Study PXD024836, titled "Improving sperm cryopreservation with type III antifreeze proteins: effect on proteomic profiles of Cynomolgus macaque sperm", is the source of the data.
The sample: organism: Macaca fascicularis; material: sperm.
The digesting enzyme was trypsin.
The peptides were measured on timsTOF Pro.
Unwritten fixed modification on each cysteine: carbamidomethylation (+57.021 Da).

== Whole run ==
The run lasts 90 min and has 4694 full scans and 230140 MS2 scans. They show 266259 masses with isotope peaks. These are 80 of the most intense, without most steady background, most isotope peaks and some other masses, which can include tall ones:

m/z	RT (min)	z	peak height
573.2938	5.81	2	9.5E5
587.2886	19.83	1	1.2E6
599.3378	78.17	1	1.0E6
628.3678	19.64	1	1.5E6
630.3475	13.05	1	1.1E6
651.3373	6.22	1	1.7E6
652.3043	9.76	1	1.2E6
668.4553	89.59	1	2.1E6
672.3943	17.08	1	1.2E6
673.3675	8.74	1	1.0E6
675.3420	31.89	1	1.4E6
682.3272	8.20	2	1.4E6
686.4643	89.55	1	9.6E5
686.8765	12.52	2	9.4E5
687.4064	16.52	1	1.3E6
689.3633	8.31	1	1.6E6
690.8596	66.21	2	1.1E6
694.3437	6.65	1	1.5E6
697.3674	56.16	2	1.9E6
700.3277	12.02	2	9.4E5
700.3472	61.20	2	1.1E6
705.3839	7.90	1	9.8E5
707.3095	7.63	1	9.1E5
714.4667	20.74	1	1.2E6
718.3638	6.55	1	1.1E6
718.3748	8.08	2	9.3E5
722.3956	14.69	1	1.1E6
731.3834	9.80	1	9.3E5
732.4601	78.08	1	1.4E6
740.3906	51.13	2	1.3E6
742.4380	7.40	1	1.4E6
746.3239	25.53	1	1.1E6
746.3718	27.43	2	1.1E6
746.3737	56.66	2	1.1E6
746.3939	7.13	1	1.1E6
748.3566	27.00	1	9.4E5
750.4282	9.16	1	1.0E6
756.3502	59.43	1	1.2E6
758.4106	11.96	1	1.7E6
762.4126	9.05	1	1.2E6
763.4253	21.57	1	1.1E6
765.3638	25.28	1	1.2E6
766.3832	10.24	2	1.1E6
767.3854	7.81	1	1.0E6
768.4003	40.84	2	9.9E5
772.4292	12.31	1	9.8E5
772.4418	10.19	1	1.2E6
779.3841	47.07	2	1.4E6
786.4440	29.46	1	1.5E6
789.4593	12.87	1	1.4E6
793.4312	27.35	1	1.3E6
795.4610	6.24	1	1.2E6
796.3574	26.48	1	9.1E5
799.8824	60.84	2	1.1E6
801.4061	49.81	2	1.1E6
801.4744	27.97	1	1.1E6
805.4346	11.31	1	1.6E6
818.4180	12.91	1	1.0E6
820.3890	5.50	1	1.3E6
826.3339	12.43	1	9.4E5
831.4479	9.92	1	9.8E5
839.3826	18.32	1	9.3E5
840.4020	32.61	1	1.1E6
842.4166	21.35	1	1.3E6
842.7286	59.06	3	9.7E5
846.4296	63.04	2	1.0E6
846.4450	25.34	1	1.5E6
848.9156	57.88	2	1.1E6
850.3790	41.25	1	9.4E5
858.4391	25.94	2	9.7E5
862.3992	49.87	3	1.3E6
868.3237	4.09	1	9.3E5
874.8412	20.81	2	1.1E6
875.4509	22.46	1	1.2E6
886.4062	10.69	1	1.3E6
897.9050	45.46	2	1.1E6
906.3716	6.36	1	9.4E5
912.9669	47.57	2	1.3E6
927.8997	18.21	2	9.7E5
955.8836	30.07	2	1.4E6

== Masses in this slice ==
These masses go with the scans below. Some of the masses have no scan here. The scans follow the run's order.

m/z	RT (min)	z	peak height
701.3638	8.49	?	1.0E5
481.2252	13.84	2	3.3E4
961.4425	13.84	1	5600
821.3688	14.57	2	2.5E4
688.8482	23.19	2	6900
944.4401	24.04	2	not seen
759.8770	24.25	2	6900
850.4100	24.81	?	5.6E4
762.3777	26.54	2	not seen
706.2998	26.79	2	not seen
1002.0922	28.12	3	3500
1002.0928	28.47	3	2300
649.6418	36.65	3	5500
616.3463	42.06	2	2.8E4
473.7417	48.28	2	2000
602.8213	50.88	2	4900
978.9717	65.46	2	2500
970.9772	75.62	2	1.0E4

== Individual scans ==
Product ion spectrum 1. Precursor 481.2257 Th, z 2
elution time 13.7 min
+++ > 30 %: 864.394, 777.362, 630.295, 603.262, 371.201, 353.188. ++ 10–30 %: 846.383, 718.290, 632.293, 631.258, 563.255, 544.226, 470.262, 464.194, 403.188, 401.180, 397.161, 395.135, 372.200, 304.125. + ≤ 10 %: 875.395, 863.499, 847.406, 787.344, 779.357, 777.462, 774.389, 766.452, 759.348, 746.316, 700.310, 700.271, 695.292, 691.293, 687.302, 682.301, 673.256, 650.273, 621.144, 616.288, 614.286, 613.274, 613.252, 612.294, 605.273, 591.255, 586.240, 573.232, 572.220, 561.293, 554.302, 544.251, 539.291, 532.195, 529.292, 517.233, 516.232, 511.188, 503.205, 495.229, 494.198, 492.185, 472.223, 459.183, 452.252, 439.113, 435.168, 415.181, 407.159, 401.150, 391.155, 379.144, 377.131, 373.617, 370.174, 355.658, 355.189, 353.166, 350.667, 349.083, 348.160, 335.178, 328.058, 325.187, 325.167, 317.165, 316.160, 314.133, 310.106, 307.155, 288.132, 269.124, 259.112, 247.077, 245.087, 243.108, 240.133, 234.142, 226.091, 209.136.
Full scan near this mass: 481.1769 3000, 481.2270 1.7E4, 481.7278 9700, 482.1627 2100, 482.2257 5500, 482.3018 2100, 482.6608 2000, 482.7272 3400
Hits:
#1 PSFCVHSK | 99%
Labelled peaks: {"234.142": "y2", "353.188": "y3-H2O", "371.201": "y3", "395.135": "SFC internal", "397.161": "CVH internal", "452.252": "y4-H2O", "464.194": "a4", "470.262": "y4", "472.223": "prec-H2O 2+", "492.185": "b4", "494.198": "SFCV internal", "544.226": "FCVH internal", "563.255": "a5", "591.255": "b5", "613.274": "y5-NH3", "630.295": "y5", "759.348": "y6-H2O", "777.362": "y6", "846.383": "y7-H2O", "864.394": "y7"}

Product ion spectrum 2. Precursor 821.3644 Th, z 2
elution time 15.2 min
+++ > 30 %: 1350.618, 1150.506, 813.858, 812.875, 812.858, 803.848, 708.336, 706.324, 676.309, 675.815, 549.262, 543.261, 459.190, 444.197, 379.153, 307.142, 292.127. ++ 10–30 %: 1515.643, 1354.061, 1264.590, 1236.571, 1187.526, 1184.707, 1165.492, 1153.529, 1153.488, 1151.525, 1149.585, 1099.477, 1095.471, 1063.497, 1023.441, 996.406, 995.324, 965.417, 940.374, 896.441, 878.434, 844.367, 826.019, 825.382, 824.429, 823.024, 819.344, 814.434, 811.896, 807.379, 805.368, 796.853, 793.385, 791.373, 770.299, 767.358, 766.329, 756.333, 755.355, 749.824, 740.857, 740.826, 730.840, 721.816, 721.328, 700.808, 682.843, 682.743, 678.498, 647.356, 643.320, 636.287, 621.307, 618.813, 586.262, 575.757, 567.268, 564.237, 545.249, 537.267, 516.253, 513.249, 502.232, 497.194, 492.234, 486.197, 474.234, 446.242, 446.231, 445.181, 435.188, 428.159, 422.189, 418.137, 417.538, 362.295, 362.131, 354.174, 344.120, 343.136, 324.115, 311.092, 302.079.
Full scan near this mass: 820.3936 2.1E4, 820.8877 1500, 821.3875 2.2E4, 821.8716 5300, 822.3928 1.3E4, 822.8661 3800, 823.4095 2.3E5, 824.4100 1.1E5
Hits:
#1 YQSLGQCVYVHCK | 90%
Labelled peaks: {"292.127": "b2", "307.142": "y2", "362.131": "b3-NH3", "379.153": "b3", "444.197": "y3", "445.181": "GQCV internal", "474.234": "b4-H2O", "492.234": "b4", "543.261": "y4", "549.262": "b5", "575.757": "y9 2+", "675.815": "y11 2+", "706.324": "y5", "730.840": "y12-H2O 2+", "812.858": "prec-NH3 2+", "819.344": "b7-H2O", "965.417": "y7", "1099.477": "b9", "1150.506": "y9", "1350.618": "y11"}

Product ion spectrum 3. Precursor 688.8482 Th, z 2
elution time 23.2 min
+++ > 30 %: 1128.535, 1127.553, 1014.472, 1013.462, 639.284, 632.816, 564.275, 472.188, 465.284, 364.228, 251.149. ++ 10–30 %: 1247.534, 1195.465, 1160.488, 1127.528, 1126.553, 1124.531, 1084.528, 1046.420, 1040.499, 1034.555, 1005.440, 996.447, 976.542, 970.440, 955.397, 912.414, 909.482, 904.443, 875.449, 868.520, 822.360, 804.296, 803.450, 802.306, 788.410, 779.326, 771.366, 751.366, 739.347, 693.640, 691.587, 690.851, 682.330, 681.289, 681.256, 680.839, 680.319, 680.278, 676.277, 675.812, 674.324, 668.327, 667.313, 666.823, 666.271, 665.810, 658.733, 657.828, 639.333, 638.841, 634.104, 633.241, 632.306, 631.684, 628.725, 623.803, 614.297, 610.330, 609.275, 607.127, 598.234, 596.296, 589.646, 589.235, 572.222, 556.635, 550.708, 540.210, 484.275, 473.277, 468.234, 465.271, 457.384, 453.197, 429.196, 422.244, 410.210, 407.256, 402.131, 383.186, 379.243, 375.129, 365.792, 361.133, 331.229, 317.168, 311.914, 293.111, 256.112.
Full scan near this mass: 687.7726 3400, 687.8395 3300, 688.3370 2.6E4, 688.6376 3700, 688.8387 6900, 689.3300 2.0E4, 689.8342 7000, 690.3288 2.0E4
Hits:
#1 LHITETCLAYR | 98%
Labelled peaks: {"251.149": "b2", "364.228": "b3", "383.186": "y6-H2O 2+", "465.284": "b4", "623.803": "y10-NH3 2+", "632.306": "y10 2+", "682.330": "y5", "912.414": "y7", "996.447": "y8-NH3", "1013.462": "y8", "1126.553": "y9", "1127.553": "y9 isotope"}

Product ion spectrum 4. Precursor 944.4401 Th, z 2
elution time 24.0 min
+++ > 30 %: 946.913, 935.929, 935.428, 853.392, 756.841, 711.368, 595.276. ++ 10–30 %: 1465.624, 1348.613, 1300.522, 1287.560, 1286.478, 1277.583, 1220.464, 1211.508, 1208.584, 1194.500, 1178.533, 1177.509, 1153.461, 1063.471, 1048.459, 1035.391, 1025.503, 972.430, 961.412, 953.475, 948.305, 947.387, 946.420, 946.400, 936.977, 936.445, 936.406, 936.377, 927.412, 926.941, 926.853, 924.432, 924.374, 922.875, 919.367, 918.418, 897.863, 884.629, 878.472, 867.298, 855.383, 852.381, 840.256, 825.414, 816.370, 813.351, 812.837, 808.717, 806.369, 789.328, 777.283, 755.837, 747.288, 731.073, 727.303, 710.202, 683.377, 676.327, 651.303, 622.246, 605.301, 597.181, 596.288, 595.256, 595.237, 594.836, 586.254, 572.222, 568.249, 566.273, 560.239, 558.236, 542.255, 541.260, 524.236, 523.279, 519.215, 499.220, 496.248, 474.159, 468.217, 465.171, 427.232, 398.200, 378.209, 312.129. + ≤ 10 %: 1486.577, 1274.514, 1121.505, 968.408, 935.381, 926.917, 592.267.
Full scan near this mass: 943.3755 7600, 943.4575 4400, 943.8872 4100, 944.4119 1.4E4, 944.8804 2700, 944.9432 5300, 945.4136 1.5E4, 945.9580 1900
Hits:
#1 QQGINAVNQEAMNNTQK | 40%
Labelled peaks: {"427.232": "b4", "468.217": "y8 2+", "524.236": "b5-NH3", "541.260": "b5", "595.276": "b6-NH3", "683.377": "a7", "711.368": "b7", "806.369": "y7", "825.414": "b8", "935.428": "y8", "935.929": "prec-NH3 2+", "936.445": "b9-NH3", "953.475": "b9", "1063.471": "y9", "1177.509": "y10"}

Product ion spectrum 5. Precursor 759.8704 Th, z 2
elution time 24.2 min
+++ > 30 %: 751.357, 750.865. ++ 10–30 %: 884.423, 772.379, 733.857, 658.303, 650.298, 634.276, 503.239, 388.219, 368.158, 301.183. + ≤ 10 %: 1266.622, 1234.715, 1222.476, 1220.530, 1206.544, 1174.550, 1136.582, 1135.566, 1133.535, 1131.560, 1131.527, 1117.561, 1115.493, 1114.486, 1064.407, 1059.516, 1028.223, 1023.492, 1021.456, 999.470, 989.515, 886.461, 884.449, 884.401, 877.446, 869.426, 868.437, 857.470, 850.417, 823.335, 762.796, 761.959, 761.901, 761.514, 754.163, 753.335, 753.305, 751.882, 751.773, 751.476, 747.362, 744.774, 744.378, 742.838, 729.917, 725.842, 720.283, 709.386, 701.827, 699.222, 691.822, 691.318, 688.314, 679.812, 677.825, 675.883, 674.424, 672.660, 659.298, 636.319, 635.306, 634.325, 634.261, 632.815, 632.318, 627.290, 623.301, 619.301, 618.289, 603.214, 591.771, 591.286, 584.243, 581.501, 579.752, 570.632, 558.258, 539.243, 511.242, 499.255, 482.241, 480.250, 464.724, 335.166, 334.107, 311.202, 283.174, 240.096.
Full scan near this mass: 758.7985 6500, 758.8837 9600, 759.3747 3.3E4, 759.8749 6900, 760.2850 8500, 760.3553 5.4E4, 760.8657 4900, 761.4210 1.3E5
Hits:
#1 QQQIHHIMDSPGK | 99%
Labelled peaks: {"240.096": "b2-NH3", "283.174": "y3-H2O", "301.183": "y3", "368.158": "b3-NH3", "388.219": "y4", "480.250": "b4-H2O", "503.239": "y5", "511.242": "y9 2+", "618.289": "b5-NH3", "623.301": "y11-NH3 2+", "634.276": "y6", "658.303": "b11 2+", "677.825": "b12-H2O 2+", "744.378": "a6", "747.362": "y7", "750.865": "prec-H2O 2+", "751.357": "prec-NH3 2+", "772.379": "b6", "868.437": "b7-NH3", "884.423": "y8", "999.470": "b8-NH3", "1021.456": "y9", "1114.486": "b9-NH3", "1131.527": "b9"}

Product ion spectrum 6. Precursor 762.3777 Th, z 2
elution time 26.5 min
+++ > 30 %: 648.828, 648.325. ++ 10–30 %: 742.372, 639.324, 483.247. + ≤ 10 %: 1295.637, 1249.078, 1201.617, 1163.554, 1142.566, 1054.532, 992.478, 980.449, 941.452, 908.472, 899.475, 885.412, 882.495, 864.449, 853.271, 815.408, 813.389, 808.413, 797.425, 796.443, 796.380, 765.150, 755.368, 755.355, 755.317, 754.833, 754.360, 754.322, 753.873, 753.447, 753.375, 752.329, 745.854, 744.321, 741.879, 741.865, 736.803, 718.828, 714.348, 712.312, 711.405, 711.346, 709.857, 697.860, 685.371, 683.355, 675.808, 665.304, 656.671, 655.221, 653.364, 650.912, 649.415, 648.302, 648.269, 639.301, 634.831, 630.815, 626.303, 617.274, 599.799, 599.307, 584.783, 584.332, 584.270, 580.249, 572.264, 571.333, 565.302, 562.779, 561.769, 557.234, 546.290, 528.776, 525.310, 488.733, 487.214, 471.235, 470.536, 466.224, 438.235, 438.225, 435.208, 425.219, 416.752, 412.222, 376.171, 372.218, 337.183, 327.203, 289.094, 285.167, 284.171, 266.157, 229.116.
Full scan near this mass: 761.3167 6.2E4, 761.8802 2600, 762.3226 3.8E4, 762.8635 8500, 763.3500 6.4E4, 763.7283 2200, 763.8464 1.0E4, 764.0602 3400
Hits:
#1 DLPGSLQCQLQHK | 99%
Labelled peaks: {"229.116": "b2", "266.157": "y2-H2O", "284.171": "y2", "412.222": "y3", "471.235": "y7 2+", "525.310": "y4", "562.779": "y9-NH3 2+", "565.302": "b6-H2O", "599.799": "y10 2+", "639.324": "y11-H2O 2+", "648.325": "y11 2+", "648.828": "y11 2+ isotope", "653.364": "y5", "753.375": "prec-H2O 2+", "753.873": "prec-NH3 2+", "796.380": "y6-NH3", "813.389": "y6", "941.452": "y7", "1054.532": "y8", "1295.637": "y11"}

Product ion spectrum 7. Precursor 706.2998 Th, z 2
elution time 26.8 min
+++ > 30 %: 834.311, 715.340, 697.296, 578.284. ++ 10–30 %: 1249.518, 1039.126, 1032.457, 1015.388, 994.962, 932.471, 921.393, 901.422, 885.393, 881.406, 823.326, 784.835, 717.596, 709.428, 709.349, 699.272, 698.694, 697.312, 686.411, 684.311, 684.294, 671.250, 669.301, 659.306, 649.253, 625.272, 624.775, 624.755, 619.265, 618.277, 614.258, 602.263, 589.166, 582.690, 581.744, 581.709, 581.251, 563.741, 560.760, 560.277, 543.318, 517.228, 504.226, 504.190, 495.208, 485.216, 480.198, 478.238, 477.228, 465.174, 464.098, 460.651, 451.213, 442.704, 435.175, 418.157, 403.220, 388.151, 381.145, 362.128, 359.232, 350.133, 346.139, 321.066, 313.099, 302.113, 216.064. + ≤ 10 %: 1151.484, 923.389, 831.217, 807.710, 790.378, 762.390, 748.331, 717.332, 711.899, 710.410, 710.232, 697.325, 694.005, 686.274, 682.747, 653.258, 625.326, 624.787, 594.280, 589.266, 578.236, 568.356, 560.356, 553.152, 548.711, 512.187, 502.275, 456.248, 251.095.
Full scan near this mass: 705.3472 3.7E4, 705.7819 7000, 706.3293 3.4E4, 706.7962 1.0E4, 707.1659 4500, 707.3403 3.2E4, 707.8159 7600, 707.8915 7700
Hits:
#1 YSEMWHTQSSR | 99%
Labelled peaks: {"362.128": "b3-H2O", "442.704": "y7-NH3 2+", "451.213": "y7 2+", "560.277": "y5-H2O", "578.284": "y5", "581.251": "y9 2+", "624.775": "y10 2+", "697.296": "prec-H2O 2+", "697.325": "y6-H2O", "715.340": "y6", "834.311": "b6", "901.422": "y7", "1032.457": "y8"}

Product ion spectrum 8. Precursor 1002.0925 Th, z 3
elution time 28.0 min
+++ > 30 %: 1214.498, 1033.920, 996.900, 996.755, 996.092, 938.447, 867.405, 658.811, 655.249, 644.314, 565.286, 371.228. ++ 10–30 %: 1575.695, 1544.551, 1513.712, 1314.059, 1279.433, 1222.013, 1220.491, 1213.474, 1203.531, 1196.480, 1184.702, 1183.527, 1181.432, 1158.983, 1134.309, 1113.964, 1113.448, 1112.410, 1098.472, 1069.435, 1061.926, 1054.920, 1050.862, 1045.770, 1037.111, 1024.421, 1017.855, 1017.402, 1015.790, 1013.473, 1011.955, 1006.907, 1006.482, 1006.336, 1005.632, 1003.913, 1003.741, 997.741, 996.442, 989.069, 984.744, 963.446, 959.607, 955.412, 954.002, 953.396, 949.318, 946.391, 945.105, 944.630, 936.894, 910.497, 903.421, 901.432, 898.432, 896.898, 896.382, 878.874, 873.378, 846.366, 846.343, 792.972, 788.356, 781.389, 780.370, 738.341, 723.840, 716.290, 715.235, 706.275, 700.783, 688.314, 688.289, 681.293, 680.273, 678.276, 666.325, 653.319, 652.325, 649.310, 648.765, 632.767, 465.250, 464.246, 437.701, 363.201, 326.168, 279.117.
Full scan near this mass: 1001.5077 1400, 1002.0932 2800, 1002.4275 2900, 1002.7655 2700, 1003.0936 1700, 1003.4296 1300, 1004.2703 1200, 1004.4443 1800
Hits:
#1 LREECPLDTSLCTDTN[Deamidated]CASQSTTSTR | 90%
Labelled peaks: {"326.168": "PLD internal", "363.201": "y3", "464.246": "y4", "565.286": "y5", "648.765": "y12-H2O 2+", "649.310": "b11-NH3 2+", "652.325": "y6", "688.314": "b5", "706.275": "y13-H2O 2+", "780.370": "y7", "788.356": "b13 2+", "867.405": "y8", "896.382": "b15 2+", "898.432": "b7", "936.894": "y17-H2O 2+", "938.447": "y9", "996.092": "prec-H2O 3+", "996.442": "prec-NH3 3+", "1013.473": "b8", "1033.920": "b17 2+", "1069.435": "b18 2+", "1098.472": "y10", "1158.983": "y21 2+", "1183.527": "b10-H2O", "1196.480": "y11-NH3", "1220.491": "b21 2+", "1575.695": "b13"}

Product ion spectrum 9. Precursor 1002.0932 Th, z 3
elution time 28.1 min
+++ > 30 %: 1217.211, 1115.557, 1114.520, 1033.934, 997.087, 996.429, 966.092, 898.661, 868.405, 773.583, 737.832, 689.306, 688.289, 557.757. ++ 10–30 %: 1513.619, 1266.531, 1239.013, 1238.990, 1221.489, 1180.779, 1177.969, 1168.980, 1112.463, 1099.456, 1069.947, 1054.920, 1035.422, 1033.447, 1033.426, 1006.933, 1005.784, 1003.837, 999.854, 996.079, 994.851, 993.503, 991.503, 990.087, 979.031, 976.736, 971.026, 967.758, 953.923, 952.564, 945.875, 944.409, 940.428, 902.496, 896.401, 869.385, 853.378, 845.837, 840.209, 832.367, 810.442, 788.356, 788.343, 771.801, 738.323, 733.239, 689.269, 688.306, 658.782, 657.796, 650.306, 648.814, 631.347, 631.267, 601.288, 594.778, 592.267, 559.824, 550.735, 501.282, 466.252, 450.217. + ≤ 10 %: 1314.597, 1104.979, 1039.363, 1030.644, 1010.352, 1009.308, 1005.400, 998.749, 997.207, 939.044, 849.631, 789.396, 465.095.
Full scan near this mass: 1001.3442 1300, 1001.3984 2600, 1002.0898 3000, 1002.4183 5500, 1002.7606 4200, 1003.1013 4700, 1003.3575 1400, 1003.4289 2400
Same precursor as scan 8 and at about the same time. A modification may sit on another residue here, which would move the fragments between the two sites. Recurring here: that scan's b5, b13 2+ and b15 2+.
Hits:
#1 LREECPLDTSLCTDTNCASQ[Deamidated]STTSTR | 85%
Labelled peaks: {"557.757": "b9 2+", "592.267": "b10-H2O 2+", "601.288": "b10 2+", "648.814": "b11-H2O 2+", "657.796": "y12 2+", "688.306": "b5", "737.832": "b12 2+", "788.356": "b13 2+", "845.837": "y15 2+", "868.405": "y8", "896.401": "b15 2+", "944.409": "b16-H2O 2+", "945.875": "y17 2+", "996.079": "prec-H2O 3+", "996.429": "y18 2+", "1033.426": "b17 2+", "1033.934": "b17 2+ isotope", "1099.456": "y10", "1112.463": "b19 2+", "1114.520": "b9", "1239.013": "y22 2+", "1513.619": "y14-NH3"}

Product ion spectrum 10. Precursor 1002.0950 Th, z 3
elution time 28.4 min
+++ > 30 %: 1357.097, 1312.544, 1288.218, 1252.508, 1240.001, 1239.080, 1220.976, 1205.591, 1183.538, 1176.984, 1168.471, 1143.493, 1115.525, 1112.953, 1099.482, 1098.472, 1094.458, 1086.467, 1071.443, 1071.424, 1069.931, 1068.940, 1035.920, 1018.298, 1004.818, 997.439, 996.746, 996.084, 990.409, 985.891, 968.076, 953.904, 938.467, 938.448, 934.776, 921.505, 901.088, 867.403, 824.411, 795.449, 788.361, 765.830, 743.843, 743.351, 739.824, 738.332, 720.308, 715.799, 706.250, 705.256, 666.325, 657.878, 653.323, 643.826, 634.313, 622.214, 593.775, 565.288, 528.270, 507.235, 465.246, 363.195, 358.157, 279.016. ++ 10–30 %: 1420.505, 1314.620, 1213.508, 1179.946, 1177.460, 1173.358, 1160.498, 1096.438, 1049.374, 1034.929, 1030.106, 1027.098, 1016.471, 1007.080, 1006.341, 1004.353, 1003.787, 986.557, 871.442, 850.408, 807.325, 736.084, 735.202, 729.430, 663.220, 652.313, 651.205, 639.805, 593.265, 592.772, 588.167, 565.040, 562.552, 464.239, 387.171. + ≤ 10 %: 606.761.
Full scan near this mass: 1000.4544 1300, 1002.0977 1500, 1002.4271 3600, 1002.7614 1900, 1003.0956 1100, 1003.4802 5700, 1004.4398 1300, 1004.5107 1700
The same precursor as scan 8 and at about the same time. Shared peaks include scan 8's b13 2+, y3, y4, y5, y6, y8, y9 and y10.
Hits:
#1 LREECPLDTSLCTDTN[Deamidated]CASQSTTSTR | 80%
#2 LREECPLDTSLCTDTNCASQSTTSTR as its M+1 isotope | 15%
Labelled peaks for the first candidate: {"363.195": "y3", "464.239": "y4", "507.235": "b8 2+", "528.270": "b4", "565.288": "y5", "592.772": "b10-NH3 2+", "634.313": "y6-H2O", "652.313": "y6", "788.361": "b13 2+", "867.403": "y8", "938.448": "y9", "953.904": "b16 2+", "996.084": "prec-H2O 3+", "1098.472": "y10", "1099.482": "y10 isotope", "1112.953": "b19 2+", "1168.471": "b20-NH3 2+", "1176.984": "b20 2+", "1183.538": "b10-H2O", "1213.508": "y11", "1312.544": "b23-H2O 2+", "1314.620": "b11"}

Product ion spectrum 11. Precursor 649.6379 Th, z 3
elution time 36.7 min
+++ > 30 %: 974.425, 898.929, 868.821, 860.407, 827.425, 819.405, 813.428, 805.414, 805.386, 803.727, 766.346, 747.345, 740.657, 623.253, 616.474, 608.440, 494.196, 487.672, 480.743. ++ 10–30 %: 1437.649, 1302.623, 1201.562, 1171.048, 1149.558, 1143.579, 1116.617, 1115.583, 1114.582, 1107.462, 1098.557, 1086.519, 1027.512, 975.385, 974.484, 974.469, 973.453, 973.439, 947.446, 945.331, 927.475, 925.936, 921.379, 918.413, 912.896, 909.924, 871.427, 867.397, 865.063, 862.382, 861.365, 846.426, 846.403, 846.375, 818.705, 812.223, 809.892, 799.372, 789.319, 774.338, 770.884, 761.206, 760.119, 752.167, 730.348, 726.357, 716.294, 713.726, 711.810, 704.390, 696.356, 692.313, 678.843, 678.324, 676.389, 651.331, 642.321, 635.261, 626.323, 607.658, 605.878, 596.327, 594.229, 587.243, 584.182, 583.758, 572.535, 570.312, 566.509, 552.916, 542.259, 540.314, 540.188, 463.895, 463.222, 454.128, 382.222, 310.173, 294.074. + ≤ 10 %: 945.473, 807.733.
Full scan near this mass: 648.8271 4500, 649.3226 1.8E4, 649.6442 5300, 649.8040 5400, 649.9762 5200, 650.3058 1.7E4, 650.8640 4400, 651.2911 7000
Hits:
#1 LNFHPSYNINRPSICD | 99%
Labelled peaks: {"294.074": "y2", "494.196": "y4", "678.324": "b6-H2O", "678.843": "b11 2+", "696.356": "b6", "747.345": "y6", "770.884": "b13 2+", "827.425": "b14 2+", "860.407": "y14 2+", "898.929": "b15-NH3 2+", "973.453": "b8", "974.469": "y8", "1086.519": "b9"}

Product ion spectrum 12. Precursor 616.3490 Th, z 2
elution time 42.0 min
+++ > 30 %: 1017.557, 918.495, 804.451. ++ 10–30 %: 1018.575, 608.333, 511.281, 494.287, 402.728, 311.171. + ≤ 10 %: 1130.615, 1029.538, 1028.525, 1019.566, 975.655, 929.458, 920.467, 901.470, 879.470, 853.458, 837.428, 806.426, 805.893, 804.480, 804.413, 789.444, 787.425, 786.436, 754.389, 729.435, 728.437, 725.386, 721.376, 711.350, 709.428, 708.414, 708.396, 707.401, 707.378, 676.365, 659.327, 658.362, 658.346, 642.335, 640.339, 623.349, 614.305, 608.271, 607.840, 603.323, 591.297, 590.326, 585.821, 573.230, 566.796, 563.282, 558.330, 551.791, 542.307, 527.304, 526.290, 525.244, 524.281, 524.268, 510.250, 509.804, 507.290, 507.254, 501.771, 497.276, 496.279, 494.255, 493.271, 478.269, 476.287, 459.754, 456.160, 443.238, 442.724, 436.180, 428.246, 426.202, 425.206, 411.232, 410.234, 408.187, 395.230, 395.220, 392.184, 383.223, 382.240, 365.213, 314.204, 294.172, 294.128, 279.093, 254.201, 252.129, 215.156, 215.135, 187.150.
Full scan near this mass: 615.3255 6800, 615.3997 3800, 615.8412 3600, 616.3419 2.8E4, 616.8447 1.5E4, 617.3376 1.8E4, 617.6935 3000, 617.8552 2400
Hits:
#1 TLVNPVNVTFK | 99%
Labelled peaks: {"215.135": "b2", "311.171": "VNP internal", "314.204": "b3", "395.230": "y3", "402.728": "y7 2+", "410.234": "b4-H2O", "428.246": "b4", "459.754": "y8 2+", "476.287": "y4-H2O", "494.287": "y4", "507.290": "b5-H2O", "511.281": "PVNVT internal", "590.326": "y5-H2O", "607.840": "prec-NH3 2+", "608.333": "y5", "658.346": "PVNVTF internal", "707.401": "y6", "721.376": "b7-NH3", "786.436": "y7-H2O", "787.425": "y7-NH3", "804.451": "y7", "901.470": "y8-NH3", "918.495": "y8", "1017.557": "y9"}

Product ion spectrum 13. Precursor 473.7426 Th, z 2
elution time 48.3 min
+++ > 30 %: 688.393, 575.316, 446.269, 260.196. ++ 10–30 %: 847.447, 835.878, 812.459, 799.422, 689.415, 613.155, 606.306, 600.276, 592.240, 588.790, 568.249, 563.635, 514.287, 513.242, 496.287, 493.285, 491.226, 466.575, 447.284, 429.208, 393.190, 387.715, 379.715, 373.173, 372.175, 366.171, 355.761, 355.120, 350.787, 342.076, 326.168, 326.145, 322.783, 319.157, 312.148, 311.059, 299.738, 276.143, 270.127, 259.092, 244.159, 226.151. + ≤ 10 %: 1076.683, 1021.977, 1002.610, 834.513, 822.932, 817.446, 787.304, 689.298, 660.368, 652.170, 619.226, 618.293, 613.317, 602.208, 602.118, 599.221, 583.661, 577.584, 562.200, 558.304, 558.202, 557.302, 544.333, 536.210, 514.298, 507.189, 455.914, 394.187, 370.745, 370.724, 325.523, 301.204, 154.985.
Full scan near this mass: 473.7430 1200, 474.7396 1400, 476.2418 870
Hits:
#1 EEIEWLK | 95%
Labelled peaks: {"259.092": "b2", "260.196": "y2", "372.175": "b3", "429.208": "IEW internal", "557.302": "y4-H2O", "575.316": "y4", "688.393": "y5", "817.446": "y6"}

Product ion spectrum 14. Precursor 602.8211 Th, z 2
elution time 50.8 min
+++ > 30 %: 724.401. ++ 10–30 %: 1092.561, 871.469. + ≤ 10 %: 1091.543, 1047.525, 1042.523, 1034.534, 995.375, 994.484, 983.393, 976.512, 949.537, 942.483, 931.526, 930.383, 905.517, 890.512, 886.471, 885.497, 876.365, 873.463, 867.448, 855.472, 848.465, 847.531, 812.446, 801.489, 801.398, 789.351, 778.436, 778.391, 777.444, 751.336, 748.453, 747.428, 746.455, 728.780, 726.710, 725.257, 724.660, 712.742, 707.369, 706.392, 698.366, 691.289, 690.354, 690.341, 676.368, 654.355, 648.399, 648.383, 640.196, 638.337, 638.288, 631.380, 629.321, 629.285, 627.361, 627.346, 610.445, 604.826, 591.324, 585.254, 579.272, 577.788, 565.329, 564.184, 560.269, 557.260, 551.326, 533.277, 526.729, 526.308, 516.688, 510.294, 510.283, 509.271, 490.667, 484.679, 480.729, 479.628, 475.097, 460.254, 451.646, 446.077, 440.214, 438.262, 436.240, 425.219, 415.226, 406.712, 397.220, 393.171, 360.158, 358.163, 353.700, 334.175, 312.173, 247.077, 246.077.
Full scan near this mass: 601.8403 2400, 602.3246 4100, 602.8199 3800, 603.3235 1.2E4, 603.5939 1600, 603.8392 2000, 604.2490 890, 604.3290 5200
Hits:
#1 LGYFPTTIHR | 99%
Labelled peaks: {"312.173": "y2", "334.175": "b3", "353.700": "y6-H2O 2+", "436.240": "y7 2+", "509.271": "y8-NH3 2+", "526.308": "y4", "627.361": "y5", "706.392": "y6-H2O", "707.369": "y6-NH3", "724.401": "y6", "871.469": "y7", "1034.534": "y8", "1091.543": "y9"}

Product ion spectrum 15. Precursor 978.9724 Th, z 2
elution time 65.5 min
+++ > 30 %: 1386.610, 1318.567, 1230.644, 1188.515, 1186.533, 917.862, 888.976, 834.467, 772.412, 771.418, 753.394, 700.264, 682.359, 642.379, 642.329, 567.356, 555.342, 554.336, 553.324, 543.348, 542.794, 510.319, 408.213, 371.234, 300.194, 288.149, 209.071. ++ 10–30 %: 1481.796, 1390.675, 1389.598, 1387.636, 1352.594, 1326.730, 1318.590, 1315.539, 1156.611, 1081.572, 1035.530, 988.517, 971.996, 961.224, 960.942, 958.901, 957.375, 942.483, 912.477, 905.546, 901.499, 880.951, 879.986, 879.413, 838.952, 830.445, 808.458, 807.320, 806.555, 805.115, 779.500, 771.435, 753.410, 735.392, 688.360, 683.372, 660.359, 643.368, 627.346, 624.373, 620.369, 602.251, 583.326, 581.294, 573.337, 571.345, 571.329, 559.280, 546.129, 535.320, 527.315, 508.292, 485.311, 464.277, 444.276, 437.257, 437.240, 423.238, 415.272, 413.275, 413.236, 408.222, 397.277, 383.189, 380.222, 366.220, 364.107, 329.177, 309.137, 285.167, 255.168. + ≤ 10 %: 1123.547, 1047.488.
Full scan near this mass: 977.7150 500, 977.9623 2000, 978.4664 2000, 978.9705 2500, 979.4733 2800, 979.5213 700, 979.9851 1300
Hits:
#1 SLVASLAEPDFVM[Oxidation]TDFAK | 90%
Labelled peaks: {"300.194": "b3", "371.234": "b4", "543.348": "a6", "553.324": "b6-H2O", "571.345": "b6", "581.294": "y5", "624.373": "b7-H2O", "642.379": "b7", "753.410": "b8-H2O", "771.418": "b8", "1186.533": "y10", "1386.610": "y12"}

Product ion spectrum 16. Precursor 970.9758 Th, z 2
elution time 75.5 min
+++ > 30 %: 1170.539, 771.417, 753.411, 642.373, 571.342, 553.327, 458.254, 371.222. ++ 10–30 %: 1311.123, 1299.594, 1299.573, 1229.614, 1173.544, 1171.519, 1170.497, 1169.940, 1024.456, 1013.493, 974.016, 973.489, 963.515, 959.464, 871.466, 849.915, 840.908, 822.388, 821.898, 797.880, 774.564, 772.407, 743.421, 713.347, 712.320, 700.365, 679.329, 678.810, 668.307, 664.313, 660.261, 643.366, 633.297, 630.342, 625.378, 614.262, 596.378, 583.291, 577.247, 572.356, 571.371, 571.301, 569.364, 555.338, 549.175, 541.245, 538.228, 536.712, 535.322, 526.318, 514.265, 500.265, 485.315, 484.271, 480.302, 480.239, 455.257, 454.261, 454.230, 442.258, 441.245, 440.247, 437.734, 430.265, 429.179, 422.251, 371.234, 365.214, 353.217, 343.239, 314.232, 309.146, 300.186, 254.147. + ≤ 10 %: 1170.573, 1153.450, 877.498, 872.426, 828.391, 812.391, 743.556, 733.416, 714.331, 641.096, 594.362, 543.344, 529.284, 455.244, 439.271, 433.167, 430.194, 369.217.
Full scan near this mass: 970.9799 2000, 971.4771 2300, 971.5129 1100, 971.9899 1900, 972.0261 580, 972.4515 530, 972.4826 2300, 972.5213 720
Against scan 15, this peptide measures about 15.99 Da lighter. Recurring here: scan 15's b3, b4, b6, b7 and b8. Moved by the same mass: scan 15's y10 to 1170.539.
Hits:
#1 SLVASLAEPDFVMTDFAK | 99%
Labelled peaks: {"300.186": "b3", "353.217": "b4-H2O", "365.214": "y3", "371.222": "LVAS internal", "371.234": "b4", "440.247": "b5-H2O", "458.254": "b5", "480.239": "y4", "543.344": "a6", "553.327": "b6-H2O", "571.342": "b6", "577.247": "y10-NH3 2+", "642.373": "b7", "712.320": "y6", "743.421": "a8", "753.411": "b8-H2O", "771.417": "b8", "812.391": "y15-H2O 2+", "1170.539": "y10", "1229.614": "b12", "1299.594": "y11"}

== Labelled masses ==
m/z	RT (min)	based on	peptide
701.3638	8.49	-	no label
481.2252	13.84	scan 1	PSFCVHSK
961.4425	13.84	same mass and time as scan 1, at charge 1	PSFCVHSK
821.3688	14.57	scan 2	YQSLGQCVYVHCK
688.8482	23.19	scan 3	LHITETCLAYR
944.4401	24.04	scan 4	QQGINAVNQEAMNNTQK (only a guess)
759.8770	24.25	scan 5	QQQIHHIMDSPGK
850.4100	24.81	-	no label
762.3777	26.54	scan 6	DLPGSLQCQLQHK
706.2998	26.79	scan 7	YSEMWHTQSSR
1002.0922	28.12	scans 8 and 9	LREECPLDTSLCTDTN[Deamidated]CASQSTTSTR
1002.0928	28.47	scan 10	LREECPLDTSLCTDTN[Deamidated]CASQSTTSTR (uncertain)
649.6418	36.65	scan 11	LNFHPSYNINRPSICD
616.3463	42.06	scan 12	TLVNPVNVTFK
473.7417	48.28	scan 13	EEIEWLK
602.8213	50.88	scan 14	LGYFPTTIHR
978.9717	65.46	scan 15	SLVASLAEPDFVM[Oxidation]TDFAK
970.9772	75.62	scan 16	SLVASLAEPDFVMTDFAK